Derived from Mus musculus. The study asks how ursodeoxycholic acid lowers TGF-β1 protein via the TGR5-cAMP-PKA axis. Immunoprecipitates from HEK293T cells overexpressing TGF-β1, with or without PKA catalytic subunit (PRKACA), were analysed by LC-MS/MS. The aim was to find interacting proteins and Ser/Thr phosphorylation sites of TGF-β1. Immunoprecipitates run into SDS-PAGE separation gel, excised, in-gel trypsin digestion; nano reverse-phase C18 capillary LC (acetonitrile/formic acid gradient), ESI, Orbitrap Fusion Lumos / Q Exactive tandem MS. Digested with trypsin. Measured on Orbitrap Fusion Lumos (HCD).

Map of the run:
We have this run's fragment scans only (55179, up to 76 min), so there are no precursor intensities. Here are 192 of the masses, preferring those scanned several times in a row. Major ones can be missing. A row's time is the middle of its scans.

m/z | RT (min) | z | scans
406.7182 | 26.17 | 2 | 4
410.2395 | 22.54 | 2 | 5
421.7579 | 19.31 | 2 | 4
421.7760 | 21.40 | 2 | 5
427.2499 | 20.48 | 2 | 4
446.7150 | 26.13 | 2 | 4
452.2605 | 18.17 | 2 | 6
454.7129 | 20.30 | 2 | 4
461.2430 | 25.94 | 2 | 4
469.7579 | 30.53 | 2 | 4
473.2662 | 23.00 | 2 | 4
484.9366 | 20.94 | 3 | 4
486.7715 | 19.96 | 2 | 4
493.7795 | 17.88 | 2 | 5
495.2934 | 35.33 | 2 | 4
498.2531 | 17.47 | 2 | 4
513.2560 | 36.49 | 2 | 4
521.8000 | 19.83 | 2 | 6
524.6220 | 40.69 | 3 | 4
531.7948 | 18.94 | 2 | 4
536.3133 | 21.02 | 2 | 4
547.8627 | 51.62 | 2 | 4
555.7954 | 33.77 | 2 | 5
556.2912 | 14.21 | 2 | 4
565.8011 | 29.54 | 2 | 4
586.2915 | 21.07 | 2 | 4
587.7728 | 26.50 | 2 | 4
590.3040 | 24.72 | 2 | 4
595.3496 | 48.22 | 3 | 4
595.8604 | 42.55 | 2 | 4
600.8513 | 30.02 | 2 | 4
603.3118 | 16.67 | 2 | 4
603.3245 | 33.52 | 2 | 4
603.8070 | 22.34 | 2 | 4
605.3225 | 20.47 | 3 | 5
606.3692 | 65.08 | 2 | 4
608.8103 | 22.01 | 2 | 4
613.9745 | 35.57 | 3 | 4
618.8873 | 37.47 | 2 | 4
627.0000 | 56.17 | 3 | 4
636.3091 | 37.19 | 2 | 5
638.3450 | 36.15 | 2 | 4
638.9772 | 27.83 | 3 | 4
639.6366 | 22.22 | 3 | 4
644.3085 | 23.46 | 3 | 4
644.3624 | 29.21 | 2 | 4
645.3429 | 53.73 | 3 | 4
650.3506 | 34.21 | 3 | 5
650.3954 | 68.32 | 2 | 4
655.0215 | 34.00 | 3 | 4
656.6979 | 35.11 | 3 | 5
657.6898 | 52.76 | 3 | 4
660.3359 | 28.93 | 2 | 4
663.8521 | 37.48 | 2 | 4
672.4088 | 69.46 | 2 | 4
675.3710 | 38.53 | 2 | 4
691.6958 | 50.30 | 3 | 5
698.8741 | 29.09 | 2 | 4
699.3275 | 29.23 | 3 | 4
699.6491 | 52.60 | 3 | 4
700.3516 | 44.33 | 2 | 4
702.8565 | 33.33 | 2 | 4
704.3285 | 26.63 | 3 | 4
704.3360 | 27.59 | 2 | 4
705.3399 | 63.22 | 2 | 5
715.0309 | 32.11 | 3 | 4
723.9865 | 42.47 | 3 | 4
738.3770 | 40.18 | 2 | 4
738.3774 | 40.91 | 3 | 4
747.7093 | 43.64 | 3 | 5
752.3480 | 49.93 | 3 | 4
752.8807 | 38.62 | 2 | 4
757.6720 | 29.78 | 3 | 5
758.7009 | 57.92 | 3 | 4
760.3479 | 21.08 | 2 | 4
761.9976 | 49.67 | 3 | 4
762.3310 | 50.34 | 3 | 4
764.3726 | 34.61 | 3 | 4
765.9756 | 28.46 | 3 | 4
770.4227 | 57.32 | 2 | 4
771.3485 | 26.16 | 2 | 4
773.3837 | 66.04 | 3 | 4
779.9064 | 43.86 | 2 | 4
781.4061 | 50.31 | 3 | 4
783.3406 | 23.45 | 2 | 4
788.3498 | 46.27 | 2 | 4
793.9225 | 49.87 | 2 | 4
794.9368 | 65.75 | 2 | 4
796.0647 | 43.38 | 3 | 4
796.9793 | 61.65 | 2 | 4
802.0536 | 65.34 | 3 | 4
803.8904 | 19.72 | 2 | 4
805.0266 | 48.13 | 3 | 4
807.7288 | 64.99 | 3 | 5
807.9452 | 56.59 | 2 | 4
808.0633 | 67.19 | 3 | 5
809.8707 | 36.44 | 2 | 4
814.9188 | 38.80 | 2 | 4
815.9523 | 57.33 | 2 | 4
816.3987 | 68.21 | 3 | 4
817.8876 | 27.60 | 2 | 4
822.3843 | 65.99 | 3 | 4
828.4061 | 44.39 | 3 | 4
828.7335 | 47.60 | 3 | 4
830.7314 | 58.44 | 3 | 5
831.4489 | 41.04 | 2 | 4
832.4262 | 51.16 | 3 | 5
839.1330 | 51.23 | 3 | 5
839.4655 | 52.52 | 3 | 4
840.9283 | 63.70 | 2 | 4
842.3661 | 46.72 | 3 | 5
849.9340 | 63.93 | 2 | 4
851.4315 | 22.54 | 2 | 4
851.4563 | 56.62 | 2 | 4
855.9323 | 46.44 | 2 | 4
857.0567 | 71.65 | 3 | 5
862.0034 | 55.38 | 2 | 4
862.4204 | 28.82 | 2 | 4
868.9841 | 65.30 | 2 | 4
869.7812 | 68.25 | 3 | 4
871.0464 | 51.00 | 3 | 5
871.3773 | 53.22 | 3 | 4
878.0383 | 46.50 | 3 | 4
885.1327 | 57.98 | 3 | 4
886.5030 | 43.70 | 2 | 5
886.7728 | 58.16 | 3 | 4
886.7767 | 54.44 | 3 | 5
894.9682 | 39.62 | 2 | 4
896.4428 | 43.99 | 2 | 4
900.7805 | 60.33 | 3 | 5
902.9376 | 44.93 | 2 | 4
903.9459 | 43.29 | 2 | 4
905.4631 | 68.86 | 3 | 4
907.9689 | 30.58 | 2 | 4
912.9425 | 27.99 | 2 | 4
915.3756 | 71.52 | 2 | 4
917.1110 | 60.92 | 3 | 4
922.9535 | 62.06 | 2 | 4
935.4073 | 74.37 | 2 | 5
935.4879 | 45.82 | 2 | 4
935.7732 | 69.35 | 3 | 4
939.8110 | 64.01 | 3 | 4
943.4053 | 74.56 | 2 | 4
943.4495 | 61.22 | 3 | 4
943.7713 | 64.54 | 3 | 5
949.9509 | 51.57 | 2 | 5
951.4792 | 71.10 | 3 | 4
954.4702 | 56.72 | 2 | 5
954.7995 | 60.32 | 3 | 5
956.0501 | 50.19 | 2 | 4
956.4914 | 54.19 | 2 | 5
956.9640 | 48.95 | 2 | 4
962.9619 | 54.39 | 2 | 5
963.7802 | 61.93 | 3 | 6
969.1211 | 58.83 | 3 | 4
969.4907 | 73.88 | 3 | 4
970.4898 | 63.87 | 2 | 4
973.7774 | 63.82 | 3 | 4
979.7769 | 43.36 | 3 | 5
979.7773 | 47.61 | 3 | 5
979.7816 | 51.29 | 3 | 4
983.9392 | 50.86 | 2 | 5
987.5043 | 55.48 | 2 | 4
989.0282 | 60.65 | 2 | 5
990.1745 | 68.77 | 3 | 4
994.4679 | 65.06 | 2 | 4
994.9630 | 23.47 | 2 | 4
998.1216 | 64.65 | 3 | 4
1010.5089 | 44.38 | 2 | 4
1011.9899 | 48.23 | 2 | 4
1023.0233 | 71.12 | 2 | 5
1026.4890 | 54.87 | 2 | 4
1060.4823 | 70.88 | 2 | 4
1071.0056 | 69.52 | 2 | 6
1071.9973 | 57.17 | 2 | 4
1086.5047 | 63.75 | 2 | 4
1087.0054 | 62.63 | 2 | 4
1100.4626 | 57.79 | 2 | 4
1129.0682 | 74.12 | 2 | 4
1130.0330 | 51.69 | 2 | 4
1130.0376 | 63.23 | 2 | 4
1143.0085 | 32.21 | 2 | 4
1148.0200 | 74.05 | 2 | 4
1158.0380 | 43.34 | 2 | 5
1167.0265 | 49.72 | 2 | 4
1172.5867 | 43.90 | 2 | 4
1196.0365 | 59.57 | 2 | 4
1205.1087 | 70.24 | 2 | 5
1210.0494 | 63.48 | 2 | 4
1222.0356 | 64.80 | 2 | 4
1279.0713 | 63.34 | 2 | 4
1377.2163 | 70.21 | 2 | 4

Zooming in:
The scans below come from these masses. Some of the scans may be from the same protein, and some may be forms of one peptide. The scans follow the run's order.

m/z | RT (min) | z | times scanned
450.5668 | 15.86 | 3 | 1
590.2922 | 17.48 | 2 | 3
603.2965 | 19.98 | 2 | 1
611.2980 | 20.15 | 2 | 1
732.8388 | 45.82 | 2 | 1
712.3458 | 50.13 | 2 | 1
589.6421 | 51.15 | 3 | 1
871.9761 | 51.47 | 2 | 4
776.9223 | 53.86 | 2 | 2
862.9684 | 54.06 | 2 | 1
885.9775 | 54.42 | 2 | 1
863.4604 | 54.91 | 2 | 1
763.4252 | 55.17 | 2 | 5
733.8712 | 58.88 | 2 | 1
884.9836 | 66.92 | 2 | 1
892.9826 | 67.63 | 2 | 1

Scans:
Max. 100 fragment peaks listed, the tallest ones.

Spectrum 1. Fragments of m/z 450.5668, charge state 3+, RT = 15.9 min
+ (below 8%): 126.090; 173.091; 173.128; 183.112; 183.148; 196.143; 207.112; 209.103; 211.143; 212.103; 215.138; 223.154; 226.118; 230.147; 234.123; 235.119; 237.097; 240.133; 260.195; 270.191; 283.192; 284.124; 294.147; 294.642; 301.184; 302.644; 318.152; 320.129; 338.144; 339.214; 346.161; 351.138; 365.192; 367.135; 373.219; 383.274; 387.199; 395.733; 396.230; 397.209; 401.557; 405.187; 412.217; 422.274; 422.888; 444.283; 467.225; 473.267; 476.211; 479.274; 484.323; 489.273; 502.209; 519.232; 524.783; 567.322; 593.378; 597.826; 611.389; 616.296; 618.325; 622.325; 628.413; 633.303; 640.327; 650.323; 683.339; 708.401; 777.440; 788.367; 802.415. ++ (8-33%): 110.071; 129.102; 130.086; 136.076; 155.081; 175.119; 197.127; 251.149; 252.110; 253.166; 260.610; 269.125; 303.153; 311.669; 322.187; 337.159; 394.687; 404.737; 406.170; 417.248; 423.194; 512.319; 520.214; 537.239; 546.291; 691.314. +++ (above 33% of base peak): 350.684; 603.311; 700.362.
Peak identities:
y1 +R 175.12
y3 +LE 417.25
y4 +E 546.29
y5 +G 603.31
y6 +P 700.36
y6++ 350.68
b3 +[+42.0106]-KDH 423.19
b3++ 212.10
b4 +N 537.24
b4++ 269.13
b5 +I 650.32
b8++ +PGE 467.23
y6-NH3 683.34
b3-H2O 405.19
b3-NH3 406.17
b4-H2O 519.23
b4-NH3 520.21
b4-NH3++ 260.61
b5-NH3 633.30
b6-H2O++ 365.19
int(PG) 155.08
int(IP-CO) 183.15
int(IP) 211.14
int(HN) 252.11
int(PGE) 284.12
int(DHN) 367.14
int(IPGE) 397.21
imm(H) 110.07
Interpretation: [+42.0106]-KDHNIPGELER 0.50 / K[+42.0106]DHNIPGELER 0.10 / anything else 0.40

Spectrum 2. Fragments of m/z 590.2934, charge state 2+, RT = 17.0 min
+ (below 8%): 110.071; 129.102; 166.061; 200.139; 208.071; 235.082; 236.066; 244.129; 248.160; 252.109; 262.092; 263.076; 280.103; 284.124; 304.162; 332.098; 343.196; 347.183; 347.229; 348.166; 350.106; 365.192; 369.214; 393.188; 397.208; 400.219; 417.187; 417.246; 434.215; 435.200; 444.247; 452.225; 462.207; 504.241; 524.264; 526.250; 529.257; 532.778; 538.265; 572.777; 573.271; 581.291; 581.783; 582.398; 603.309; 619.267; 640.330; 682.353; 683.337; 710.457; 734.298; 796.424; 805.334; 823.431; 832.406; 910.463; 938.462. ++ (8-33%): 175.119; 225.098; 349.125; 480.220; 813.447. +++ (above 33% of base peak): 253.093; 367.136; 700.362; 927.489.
Peak identities:
y1 +R 175.12
y2 +E 304.16
y3 +L 417.25
y5 +GE 603.31
y6 +P 700.36
y7 +I 813.45
y8 +N 927.49
y9++ +H 532.78
b2 +DH 253.09
b3 +N 367.14
b4 +I 480.22
y3-NH3 400.22
y4-NH3 529.26
y6-H2O 682.35
y6-NH3 683.34
y7-NH3 796.42
y8-NH3 910.46
y9-NH3++ 524.26
b2-H2O 235.08
b3-H2O 349.13
b3-NH3 350.11
b4-H2O 462.21
a2 225.10
a4 452.23
p-H2O++ 581.29
p-NH3++ 581.78
int(HN) 252.11
int(PGE) 284.12
int(HNI) 365.19
int(IPGE) 397.21
int(PGELE) 526.25
imm(H) 110.07
Interpretation: DHNIPGELER 0.99

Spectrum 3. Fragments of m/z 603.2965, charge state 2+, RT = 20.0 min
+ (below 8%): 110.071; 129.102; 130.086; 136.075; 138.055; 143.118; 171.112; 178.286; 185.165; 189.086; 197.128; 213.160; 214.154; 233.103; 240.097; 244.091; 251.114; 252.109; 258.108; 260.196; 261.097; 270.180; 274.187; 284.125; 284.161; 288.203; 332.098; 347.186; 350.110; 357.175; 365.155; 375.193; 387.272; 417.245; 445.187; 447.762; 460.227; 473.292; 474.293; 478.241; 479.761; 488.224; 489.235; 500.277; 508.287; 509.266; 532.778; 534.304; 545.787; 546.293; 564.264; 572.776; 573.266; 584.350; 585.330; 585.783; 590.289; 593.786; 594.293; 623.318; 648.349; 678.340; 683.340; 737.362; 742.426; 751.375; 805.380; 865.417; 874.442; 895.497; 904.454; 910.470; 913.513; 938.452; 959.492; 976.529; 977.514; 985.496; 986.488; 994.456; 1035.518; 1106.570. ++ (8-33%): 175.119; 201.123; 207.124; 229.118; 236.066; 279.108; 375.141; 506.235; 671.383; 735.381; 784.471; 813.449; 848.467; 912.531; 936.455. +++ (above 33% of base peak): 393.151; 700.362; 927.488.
Relative to scan 2, the neutral mass is about 26.01 Da heavier. Shared peaks include that scan's y1, y3, y6, y7, y8 and y9++. Shifted by that mass: scan 2's b3 to 393.15, b4 to 506.24.
Peak identities:
y1 +R 175.12
y3 +LE 417.25
y4 +E 546.29
y6 +PG 700.36
y7 +I 813.45
y8 +N 927.49
y9++ +H 532.78
b2 +[+26.0157]-DH 279.11
b3 +N 393.15
b4 +I 506.24
y6-NH3 683.34
y8-NH3 910.47
b2-H2O 261.10
b3-H2O 375.14
b4-H2O 488.22
a2 251.11
a3 365.16
a4 478.24
p-H2O++ 594.29
int(HN) 252.11
int(PGE) 284.13
imm(H) 110.07
Interpretation: [+26.0157]-DHNIPGELER 0.80 / anything else 0.20

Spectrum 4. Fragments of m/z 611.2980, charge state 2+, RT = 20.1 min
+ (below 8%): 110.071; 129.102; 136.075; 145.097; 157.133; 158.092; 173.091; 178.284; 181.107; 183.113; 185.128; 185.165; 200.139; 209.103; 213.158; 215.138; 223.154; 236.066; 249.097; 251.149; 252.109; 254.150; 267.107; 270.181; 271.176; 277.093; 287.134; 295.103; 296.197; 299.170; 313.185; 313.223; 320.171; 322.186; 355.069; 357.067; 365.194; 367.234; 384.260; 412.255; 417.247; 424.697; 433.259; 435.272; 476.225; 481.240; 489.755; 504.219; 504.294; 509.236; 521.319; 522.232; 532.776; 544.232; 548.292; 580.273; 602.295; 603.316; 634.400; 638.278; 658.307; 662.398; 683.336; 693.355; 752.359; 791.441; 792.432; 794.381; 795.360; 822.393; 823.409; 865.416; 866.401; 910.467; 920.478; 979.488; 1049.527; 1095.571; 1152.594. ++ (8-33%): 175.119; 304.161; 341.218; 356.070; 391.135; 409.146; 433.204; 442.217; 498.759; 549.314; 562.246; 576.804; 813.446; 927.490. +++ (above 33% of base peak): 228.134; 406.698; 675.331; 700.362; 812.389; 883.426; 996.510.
Relative to scan 2, this peptide measures about 42.01 Da heavier. The peaks in common include scan 2's y1, y2, y3, y5, y6, y7, y8 and y9++. Shifted by that mass: scan 2's b2 to 295.10, b3 to 409.15, b4 to 522.23.
Peak identities:
y1 +R 175.12
y2 +E 304.16
y3 +L 417.25
y5 +GE 603.32
y6 +P 700.36
y7 +I 813.45
y8 +N 927.49
y9++ +H 532.78
b2 +[+42.0106]-DH 295.10
b3 +N 409.15
b4 +I 522.23
y1-NH3 158.09
y2-NH3 287.13
y6-NH3 683.34
y8-NH3 910.47
b2-H2O 277.09
b3-H2O 391.14
b4-H2O 504.22
a2 267.11
p-H2O++ 602.30
int(HNI) 365.19
imm(H) 110.07
Interpretation: [+42.0106]-DHNIPGELER 0.85 / anything else 0.15

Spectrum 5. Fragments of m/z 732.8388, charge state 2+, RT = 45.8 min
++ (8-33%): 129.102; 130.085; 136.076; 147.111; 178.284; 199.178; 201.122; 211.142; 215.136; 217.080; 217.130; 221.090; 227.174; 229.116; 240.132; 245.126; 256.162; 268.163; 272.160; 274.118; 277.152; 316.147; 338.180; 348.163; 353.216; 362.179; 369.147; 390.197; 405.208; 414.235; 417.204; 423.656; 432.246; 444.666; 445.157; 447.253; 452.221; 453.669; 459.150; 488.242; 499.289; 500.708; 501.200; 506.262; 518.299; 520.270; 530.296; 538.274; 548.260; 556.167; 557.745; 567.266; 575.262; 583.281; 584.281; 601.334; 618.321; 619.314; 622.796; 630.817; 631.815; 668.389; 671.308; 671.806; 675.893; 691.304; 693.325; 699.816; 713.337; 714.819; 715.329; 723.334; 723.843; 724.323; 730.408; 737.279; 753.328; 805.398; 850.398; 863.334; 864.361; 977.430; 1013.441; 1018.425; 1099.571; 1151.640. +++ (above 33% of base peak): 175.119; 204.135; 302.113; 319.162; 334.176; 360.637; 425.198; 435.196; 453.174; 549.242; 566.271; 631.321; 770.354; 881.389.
Peak identities:
y1 +R 175.12
y2 +Y 338.18
y3 +N 452.22
y4 +N 566.27
y5 +F 713.34
y6 +G 770.35
y9++ +LLE[+23.9581] 575.26
y10++ +L 631.82
b3 +SDL 316.15
b9 1013.44
y3-NH3 435.20
y4-NH3 549.24
y6-NH3 753.33
y7-H2O++ 453.17
y7-NH3++ 453.67
y8-H2O 1018.43
y10-H2O++ 622.80
b8-H2O 881.39
p-H2O++ 723.84
p-NH3++ 724.32
imm(Y) 136.08
Interpretation: SDLLLEGFNNYR, carrying an aluminium ion in place of three protons (+23.958 Da) at an undetermined site 0.90

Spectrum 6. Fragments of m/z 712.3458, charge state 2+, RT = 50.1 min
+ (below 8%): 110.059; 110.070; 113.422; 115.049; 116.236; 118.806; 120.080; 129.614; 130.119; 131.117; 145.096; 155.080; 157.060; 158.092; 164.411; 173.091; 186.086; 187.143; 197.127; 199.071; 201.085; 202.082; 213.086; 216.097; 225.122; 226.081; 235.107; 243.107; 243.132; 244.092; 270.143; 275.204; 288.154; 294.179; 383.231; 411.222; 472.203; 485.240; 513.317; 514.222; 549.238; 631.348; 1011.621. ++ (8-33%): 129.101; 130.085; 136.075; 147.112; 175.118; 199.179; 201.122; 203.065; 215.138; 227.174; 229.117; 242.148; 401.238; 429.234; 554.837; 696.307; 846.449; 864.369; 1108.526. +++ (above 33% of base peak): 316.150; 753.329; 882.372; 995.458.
Peak identities:
y1 +R 175.12
y4 +N[-17.0265]NY 549.24
y5 +F 696.31
y6 +G 753.33
y7 +E 882.37
y8 +L 995.46
y9 +L 1108.53
b2 +SD 203.07
b3 +L 316.15
b4 +L 429.23
y1-NH3 158.09
y7-H2O 864.37
b4-H2O 411.22
a3 288.15
a4 401.24
int(LL-CO) 199.18
int(DL-CO) 201.12
int(LE-CO) 215.14
int(LE-H2O) 225.12
int(LL) 227.17
int(DL) 229.12
int(LE) 243.13
imm(F) 120.08
imm(Y) 136.08
Interpretation: SDLLLEGFN[-17.0265]NYR 0.35 / SDLLLEGFNN[-17.0265]YR 0.35 / anything else 0.30

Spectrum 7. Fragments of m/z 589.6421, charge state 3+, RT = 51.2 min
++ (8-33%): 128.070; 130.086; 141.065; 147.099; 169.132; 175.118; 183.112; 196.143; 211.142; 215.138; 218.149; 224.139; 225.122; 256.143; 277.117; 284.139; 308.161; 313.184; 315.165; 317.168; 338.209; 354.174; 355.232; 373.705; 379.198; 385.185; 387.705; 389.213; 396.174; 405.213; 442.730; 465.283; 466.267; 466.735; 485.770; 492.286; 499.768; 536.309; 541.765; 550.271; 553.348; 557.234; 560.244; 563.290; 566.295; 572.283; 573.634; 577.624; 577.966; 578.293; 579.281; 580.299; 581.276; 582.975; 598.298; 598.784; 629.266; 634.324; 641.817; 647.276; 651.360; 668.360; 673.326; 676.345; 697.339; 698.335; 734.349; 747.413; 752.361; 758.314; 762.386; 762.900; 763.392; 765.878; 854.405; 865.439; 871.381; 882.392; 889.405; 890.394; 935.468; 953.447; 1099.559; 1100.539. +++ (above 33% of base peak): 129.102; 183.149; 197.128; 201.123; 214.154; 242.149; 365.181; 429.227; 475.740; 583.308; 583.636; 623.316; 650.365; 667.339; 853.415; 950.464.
Peak identities:
y2 +AK 218.15
y4 +GN 389.21
y6 +SF 623.32
y8 +LE[+23.9581] 889.41
y10++ +PI 550.27
y14++ 763.39
b2 +QL 242.15
b3 +L 355.23
b6 +QAN 668.36
y1-H2O 129.10
y1-NH3 130.09
y2-NH3 201.12
y3-NH3 315.17
y7-H2O 758.31
y8-H2O 871.38
y10-NH3++ 541.77
y11-H2O++ 598.30
y11-NH3++ 598.78
y13-NH3++ 698.34
b2-H2O 224.14
b2-NH3 225.12
b3-NH3 338.21
b4-H2O 465.28
b4-NH3 466.27
b5-H2O 536.31
b6-H2O 650.37
b7-H2O 747.41
a2 214.15
p-H2O+++ 583.64
int(LQA) 313.18
Interpretation: QLLQANPILESFGNAK, carrying an aluminium ion in place of three protons (+23.958 Da) at an undetermined site 0.40 / anything else 0.60

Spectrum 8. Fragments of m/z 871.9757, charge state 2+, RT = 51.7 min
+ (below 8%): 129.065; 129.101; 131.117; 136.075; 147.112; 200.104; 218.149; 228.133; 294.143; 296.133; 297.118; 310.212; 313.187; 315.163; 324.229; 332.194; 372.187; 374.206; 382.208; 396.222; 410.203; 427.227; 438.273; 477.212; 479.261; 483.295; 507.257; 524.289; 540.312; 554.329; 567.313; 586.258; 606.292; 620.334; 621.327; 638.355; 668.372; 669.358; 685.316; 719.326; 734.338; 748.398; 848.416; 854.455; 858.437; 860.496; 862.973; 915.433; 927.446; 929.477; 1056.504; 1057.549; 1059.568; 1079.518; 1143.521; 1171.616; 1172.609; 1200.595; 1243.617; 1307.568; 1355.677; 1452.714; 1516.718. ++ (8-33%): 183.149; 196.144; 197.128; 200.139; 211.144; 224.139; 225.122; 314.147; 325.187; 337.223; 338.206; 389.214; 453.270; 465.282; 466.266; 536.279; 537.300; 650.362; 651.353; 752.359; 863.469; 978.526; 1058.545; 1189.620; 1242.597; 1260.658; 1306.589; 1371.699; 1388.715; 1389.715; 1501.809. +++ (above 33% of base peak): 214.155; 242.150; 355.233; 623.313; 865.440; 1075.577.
Peak identities:
y1 +K 147.11
y2 +A 218.15
y3 +N 332.19
y4 +G 389.21
y5 +F 536.28
y6 +S 623.31
y7 +E 752.36
y8 +L 865.44
y9 +I 978.53
y10 +P 1075.58
y11 +N 1189.62
y12 +A 1260.66
y13 +Q 1388.72
y14 +L 1501.81
b2 +QL 242.15
b3 +L 355.23
b4 +Q 483.30
b5 +A 554.33
b6 +N 668.37
y1-H2O 129.10
y2-H2O 200.14
y3-NH3 315.16
y4-NH3 372.19
y6-NH3 606.29
y8-NH3 848.42
y10-NH3 1058.55
y11-H2O 1171.62
y13-NH3 1371.70
b2-H2O 224.14
b2-NH3 225.12
b3-H2O 337.22
b3-NH3 338.21
b4-H2O 465.28
b4-NH3 466.27
b5-NH3 537.30
b6-H2O 650.36
b7-NH3 748.40
b8-H2O 860.50
a2 214.16
p-H2O++ 862.97
p-NH3++ 863.47
int(PI-CO) 183.15
int(QA) 200.10
int(PI) 211.14
int(LQA) 313.19
int(QAN) 314.15
int(PIL) 324.23
int(NPI) 325.19
int(ANPI) 396.22
int(LQAN) 427.23
int(NPIL) 438.27
int(PILE) 453.27
y13 M+1 1389.72
Interpretation: QLLQANPILESFGNAK 0.99

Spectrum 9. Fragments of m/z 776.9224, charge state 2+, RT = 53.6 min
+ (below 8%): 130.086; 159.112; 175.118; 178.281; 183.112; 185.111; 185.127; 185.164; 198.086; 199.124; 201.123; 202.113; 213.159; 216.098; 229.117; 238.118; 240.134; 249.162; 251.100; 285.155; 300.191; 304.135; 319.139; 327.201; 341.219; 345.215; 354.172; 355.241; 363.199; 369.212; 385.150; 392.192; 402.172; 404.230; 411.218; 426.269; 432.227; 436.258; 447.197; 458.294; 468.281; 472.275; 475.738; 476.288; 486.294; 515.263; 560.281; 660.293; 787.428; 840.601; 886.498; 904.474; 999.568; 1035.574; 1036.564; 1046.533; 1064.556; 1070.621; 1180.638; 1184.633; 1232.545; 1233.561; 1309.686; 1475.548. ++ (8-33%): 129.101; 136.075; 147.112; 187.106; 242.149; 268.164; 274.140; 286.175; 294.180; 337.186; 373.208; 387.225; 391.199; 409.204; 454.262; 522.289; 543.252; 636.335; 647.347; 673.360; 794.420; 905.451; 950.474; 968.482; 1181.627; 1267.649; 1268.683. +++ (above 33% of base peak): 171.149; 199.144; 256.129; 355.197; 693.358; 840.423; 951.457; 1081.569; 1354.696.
Peak identities:
y1 +K 147.11
y2 +F 294.18
y3 +S[+27.9949] 409.20
y4 +I 522.29
y5 +N 636.34
y6 +G 693.36
y7 +F 840.42
y8 +Q 968.48
y9 +L 1081.57
y10 +V 1180.64
y11 +S 1267.65
y12 +S 1354.70
b2 +VV 199.14
b3 +S 286.18
b4 +S 373.21
b5 +V 472.28
y1-H2O 129.10
y1-NH3 130.09
y3-H2O 391.20
y8-H2O 950.47
y8-NH3 951.46
y8-H2O++ 475.74
y9-NH3 1064.56
b3-H2O 268.16
b4-H2O 355.20
b5-H2O 454.26
a2 171.15
a4 345.22
int(VS-CO) 159.11
int(VL-CO) 185.16
int(VS) 187.11
int(IS[+27.9949]-CO) 201.12
int(VL) 213.16
int(IS[+27.9949]) 229.12
int(LQ) 242.15
int(VSS-H2O) 256.13
int(VSS) 274.14
int(GNI) 285.16
int(SVL) 300.19
int(FGN) 319.14
int(VLQ) 341.22
int(SSVL) 387.23
int(QFGN) 447.20
Interpretation: VVSSVLQFGNIS[+27.9949]FK 0.90

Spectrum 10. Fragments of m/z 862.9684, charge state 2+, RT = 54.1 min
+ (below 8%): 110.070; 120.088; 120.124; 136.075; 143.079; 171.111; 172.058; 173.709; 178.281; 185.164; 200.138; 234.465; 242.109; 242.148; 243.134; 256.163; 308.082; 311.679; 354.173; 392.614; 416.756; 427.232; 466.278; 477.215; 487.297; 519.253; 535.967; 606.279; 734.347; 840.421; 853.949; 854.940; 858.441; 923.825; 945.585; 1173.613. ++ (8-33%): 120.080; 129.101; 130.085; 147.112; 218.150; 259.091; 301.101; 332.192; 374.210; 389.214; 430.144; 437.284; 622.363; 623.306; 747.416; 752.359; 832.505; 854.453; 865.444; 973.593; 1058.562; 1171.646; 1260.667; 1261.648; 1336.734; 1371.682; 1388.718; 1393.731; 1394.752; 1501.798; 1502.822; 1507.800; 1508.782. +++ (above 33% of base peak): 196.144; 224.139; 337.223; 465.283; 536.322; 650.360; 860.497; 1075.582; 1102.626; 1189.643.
Peak identities: -
Interpretation: unidentified

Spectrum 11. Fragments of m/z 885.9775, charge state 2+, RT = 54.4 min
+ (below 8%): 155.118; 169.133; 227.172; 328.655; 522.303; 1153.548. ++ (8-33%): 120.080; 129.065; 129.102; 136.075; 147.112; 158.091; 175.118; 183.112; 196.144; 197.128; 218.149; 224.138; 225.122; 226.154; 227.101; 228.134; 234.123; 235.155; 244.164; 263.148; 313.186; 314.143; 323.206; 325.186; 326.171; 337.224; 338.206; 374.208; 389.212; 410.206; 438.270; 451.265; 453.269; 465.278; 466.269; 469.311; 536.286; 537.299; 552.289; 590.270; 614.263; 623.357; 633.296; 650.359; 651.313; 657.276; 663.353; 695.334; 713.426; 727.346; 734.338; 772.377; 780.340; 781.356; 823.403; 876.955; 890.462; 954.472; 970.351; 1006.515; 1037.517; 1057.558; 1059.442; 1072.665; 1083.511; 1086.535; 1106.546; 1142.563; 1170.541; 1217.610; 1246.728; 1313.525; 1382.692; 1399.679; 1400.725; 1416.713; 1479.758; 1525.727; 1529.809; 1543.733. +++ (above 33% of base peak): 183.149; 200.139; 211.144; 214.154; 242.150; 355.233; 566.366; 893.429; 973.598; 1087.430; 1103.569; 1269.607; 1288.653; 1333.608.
Relative to scan 8, this peptide measures about 28.00 Da heavier. Recurring here: scan 8's b2, b3, y1, y2, y4 and y5. Moved by the same mass: that scan's y6 to 651.31, y8 to 893.43, y9 to 1006.52, y10 to 1103.57, y11 to 1217.61.
Peak identities:
y1 +K 147.11
y2 +A 218.15
y4 +GN 389.21
y5 +F 536.29
y6 +S[+27.9949] 651.31
y7 +E 780.34
y8 +L 893.43
y9 +I 1006.52
y10 +P 1103.57
y10++ 552.29
y11 +N 1217.61
y12 +A 1288.65
y13 +Q 1416.71
y14 +L 1529.81
b2 +QL 242.15
b3 +L 355.23
y1-H2O 129.10
y2-H2O 200.14
y6-H2O 633.30
y10-NH3 1086.54
y13-NH3 1399.68
b2-H2O 224.14
b2-NH3 225.12
b3-H2O 337.22
b3-NH3 338.21
b4-H2O 465.28
b4-NH3 466.27
b5-NH3 537.30
b6-H2O 650.36
a2 214.15
p-H2O++ 876.96
int(LQA) 313.19
int(QAN) 314.14
int(NPI) 325.19
int(NPIL) 438.27
int(PILE) 453.27
imm(F) 120.08
Interpretation: QLLQANPILES[+27.9949]FGNAK 0.90

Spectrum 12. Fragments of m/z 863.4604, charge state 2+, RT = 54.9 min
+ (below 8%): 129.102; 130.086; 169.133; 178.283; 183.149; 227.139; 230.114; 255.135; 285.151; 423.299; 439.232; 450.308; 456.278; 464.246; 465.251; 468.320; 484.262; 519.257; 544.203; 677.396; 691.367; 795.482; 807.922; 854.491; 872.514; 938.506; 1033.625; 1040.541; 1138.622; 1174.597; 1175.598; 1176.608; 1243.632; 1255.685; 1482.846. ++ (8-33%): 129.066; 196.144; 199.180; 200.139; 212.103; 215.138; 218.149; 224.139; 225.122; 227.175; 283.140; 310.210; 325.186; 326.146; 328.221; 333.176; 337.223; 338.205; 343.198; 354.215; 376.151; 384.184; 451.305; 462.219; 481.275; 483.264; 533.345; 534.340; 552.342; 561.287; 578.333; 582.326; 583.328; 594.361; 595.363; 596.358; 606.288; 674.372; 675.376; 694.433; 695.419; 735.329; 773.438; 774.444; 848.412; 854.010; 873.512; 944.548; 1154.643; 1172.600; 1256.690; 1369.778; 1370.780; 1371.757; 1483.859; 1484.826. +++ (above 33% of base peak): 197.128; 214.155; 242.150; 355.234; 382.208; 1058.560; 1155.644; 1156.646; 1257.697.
Relative to scan 8, the neutral mass is about 17.03 Da lighter. Shared peaks include that scan's b2, b3 and y2. Moved by the same mass: scan 8's y5 to 519.26, y6 to 606.29, y7 to 735.33, y8 to 848.41, y10 to 1058.56.
Peak identities:
y2 +AK 218.15
y5 +FGN[-17.0265] 519.26
y6 +S 606.29
y7 +E 735.33
y8 +L 848.41
y10 +PI 1058.56
y11 +N 1172.60
y12 +A 1243.63
b2 +QL 242.15
b3 +L 355.23
y1-H2O 129.10
y1-NH3 130.09
y2-H2O 200.14
y10-H2O 1040.54
b2-H2O 224.14
b2-NH3 225.12
b3-H2O 337.22
b3-NH3 338.21
a2 214.16
int(ANP) 283.14
int(NPI) 325.19
Interpretation: QLLQANPILESFGN[-17.0265]AK 0.70 / anything else 0.30

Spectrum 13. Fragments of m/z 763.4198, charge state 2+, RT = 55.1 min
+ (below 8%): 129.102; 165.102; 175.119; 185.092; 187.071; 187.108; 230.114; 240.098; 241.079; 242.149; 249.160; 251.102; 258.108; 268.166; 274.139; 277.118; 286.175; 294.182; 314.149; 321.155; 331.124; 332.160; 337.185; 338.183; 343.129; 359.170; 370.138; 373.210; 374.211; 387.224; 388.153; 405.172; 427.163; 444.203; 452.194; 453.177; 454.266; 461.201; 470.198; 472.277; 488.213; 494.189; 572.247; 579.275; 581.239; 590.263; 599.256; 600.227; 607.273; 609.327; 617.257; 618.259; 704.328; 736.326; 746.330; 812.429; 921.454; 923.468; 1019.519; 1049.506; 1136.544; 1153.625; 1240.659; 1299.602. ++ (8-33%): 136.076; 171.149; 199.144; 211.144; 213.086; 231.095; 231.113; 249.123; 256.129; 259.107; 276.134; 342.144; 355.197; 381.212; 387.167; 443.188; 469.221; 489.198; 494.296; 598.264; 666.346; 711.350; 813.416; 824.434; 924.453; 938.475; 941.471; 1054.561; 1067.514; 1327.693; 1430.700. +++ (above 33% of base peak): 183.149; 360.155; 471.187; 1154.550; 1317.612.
Against scan 9, this peptide measures about 27.01 Da lighter. Recurring here: that scan's b2, b3, b4, b5 and y2. Shifted by that mass: scan 9's y5 to 609.33, y6 to 666.35, y7 to 813.42, y8 to 941.47, y9 to 1054.56.
Peak identities:
y2 +FK 294.18
y3 +S 381.21
y4 +I 494.30
y5 +N[+0.9840] 609.33
y6 +G 666.35
y7 +F 813.42
y8 +Q 941.47
y9 +L 1054.56
y10 +V 1153.63
y11 +S 1240.66
y12 +S 1327.69
b2 +VV 199.14
b3 +S 286.18
b4 +S 373.21
b5 +V 472.28
y1-H2O 129.10
y8-H2O 923.47
y8-NH3 924.45
b3-H2O 268.17
b4-H2O 355.20
b5-H2O 454.27
a2 171.15
int(VSS-H2O) 256.13
int(VSS) 274.14
int(SSVL) 387.22
Interpretation: VVSSVLQFGN[+0.9840]ISFK 0.99

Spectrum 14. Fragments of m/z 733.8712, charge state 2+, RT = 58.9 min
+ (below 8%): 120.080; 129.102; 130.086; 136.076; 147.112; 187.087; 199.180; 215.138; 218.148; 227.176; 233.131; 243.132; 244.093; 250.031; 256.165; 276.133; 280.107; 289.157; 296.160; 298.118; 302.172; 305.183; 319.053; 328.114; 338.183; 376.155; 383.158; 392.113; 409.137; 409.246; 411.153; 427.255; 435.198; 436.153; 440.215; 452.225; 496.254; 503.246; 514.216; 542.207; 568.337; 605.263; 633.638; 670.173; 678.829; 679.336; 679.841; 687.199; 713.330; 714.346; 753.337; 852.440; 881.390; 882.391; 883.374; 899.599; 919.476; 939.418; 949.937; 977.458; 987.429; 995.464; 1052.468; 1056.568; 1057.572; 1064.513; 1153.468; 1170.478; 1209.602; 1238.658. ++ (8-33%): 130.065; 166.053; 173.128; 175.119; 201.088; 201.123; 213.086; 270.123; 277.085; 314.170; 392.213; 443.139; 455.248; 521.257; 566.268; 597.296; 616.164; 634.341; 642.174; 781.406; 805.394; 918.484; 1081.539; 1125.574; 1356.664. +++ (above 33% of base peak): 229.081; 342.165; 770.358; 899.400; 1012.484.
Compared with scan 5, the neutral mass is about 2.06 Da heavier. The peaks in common include that scan's y1, y2, y3, y4, y5 and y6.
Peak identities:
y1 +R 175.12
y2 +Y 338.18
y3 +N 452.23
y4 +N 566.27
y5 +F 713.33
y6 +G 770.36
y7 +E 899.40
y8 +L 1012.48
y9 +L 1125.57
y10 +L 1238.66
b2 +[+26.0157]-SD 229.08
b3 +L 342.17
b4 +L 455.25
b5 +L 568.34
y3-NH3 435.20
y6-NH3 753.34
y7-H2O 881.39
y8-NH3 995.46
a2 201.09
a3 314.17
a4 427.26
int(LL-CO) 199.18
int(LE-CO) 215.14
int(LL) 227.18
int(LE) 243.13
imm(F) 120.08
imm(Y) 136.08
y7-H2O M+1 882.39
Interpretation: [+26.0157]-SDLLLEGFNNYR 0.85 / anything else 0.15

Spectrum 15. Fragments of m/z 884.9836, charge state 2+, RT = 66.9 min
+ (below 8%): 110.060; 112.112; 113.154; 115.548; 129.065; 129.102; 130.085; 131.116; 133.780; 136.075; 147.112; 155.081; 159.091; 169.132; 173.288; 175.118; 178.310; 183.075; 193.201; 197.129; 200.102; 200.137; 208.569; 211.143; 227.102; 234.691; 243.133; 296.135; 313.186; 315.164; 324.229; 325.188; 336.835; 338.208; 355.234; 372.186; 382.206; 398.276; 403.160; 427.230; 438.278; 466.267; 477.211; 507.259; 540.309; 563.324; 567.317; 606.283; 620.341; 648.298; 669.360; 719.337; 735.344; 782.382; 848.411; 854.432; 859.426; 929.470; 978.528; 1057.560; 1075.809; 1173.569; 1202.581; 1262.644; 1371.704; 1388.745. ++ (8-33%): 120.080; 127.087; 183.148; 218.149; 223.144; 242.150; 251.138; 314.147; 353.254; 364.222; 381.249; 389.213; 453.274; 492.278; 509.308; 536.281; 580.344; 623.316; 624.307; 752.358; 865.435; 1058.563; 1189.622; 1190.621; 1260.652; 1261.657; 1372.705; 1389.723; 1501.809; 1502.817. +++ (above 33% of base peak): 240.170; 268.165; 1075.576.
Compared with scan 8, this peptide measures about 26.02 Da heavier. Shared peaks include that scan's y6, y7, y8, y9, y10, y11, y12 and y14. Shifted by that mass: scan 8's b2 to 268.17, b3 to 381.25, b4 to 509.31, b5 to 580.34.
Peak identities:
y1 +K 147.11
y2 +A 218.15
y4 +GN 389.21
y5 +F 536.28
y6 +S 623.32
y7 +E 752.36
y8 +L 865.44
y9 +I 978.53
y10 +P 1075.58
y11 +N 1189.62
y12 +A 1260.65
y14 +LQ 1501.81
b1 +[+26.0157]-Q 155.08
b2 +L 268.17
b3 +L 381.25
b4 +Q 509.31
b5 +A 580.34
y1-H2O 129.10
y1-NH3 130.09
y2-H2O 200.14
y3-NH3 315.16
y4-NH3 372.19
y6-NH3 606.28
y8-NH3 848.41
y10-H2O 1057.56
y10-NH3 1058.56
y13-NH3 1371.70
b2-NH3 251.14
b3-NH3 364.22
b4-NH3 492.28
b5-NH3 563.32
a1 127.09
a2 240.17
a3 353.25
int(PI-CO) 183.15
int(QA) 200.10
int(PI) 211.14
int(LQ) 242.15
int(LE) 243.13
int(LQA) 313.19
int(QAN) 314.15
int(PIL) 324.23
int(NPI) 325.19
int(LLQ) 355.23
int(LQAN) 427.23
imm(F) 120.08
y11 M+1 1190.62
y12 M+1 1261.66
y13-NH3 M+1 1372.71
y14 M+1 1502.82
Interpretation: [+26.0157]-QLLQANPILESFGNAK 0.90

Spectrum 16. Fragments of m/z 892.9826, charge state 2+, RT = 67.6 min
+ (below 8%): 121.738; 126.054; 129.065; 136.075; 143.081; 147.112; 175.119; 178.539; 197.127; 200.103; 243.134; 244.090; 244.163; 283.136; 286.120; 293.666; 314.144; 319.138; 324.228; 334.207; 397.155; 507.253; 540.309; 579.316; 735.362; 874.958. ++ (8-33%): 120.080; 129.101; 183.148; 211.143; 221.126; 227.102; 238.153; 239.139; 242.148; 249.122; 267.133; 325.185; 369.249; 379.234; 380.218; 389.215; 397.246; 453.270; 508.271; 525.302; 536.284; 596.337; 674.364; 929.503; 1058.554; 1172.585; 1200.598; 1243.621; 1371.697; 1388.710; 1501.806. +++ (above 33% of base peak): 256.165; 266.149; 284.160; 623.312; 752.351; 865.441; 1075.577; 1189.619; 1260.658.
Peak identities: -
Interpretation: unknown

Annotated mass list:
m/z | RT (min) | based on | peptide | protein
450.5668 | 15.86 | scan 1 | [+42.0106]-KDHNIPGELER (only a guess) | Myh10, if the peptide is right
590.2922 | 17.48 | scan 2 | DHNIPGELER | Myh10
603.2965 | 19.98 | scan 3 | [+26.0157]-DHNIPGELER (uncertain) | Myh10, if the peptide is right
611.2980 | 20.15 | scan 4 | [+42.0106]-DHNIPGELER | Myh10
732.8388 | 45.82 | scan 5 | SDLLLEGFNNYR, carrying an aluminium ion in place of three protons (+23.958 Da) at an undetermined site | Myh10
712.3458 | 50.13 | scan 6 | SDLLLEGFN[-17.0265]NYR (only a guess) | Myh10, if the peptide is right
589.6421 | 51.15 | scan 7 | QLLQANPILESFGNAK with an aluminium ion in place of three protons (+23.958 Da) (unlocalised) (only a guess) | Myh10, if the peptide is right
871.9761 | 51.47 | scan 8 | QLLQANPILESFGNAK | Myh10
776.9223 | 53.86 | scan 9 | VVSSVLQFGNIS[+27.9949]FK | Myh10
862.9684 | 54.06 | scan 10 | unknown | -
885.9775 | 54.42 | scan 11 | QLLQANPILES[+27.9949]FGNAK | Myh10
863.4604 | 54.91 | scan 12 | QLLQANPILESFGN[-17.0265]AK (uncertain) | Myh10, if the peptide is right
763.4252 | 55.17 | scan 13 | VVSSVLQFGN[+0.9840]ISFK | Myh10
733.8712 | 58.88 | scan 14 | [+26.0157]-SDLLLEGFNNYR | Myh10
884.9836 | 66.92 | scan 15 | [+26.0157]-QLLQANPILESFGNAK | Myh10
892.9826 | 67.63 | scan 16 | unknown | -

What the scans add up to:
- Scans 2, 4, 5, 8, 9, 11, 13, 14 and 15: 4 peptides of Myosin-10 (Myh10, Q61879). These scans cover residues 207-232, 297-308 and 349-362 of its 1976 residues. Scans 1, 3, 6, 7 and 12 may belong here too.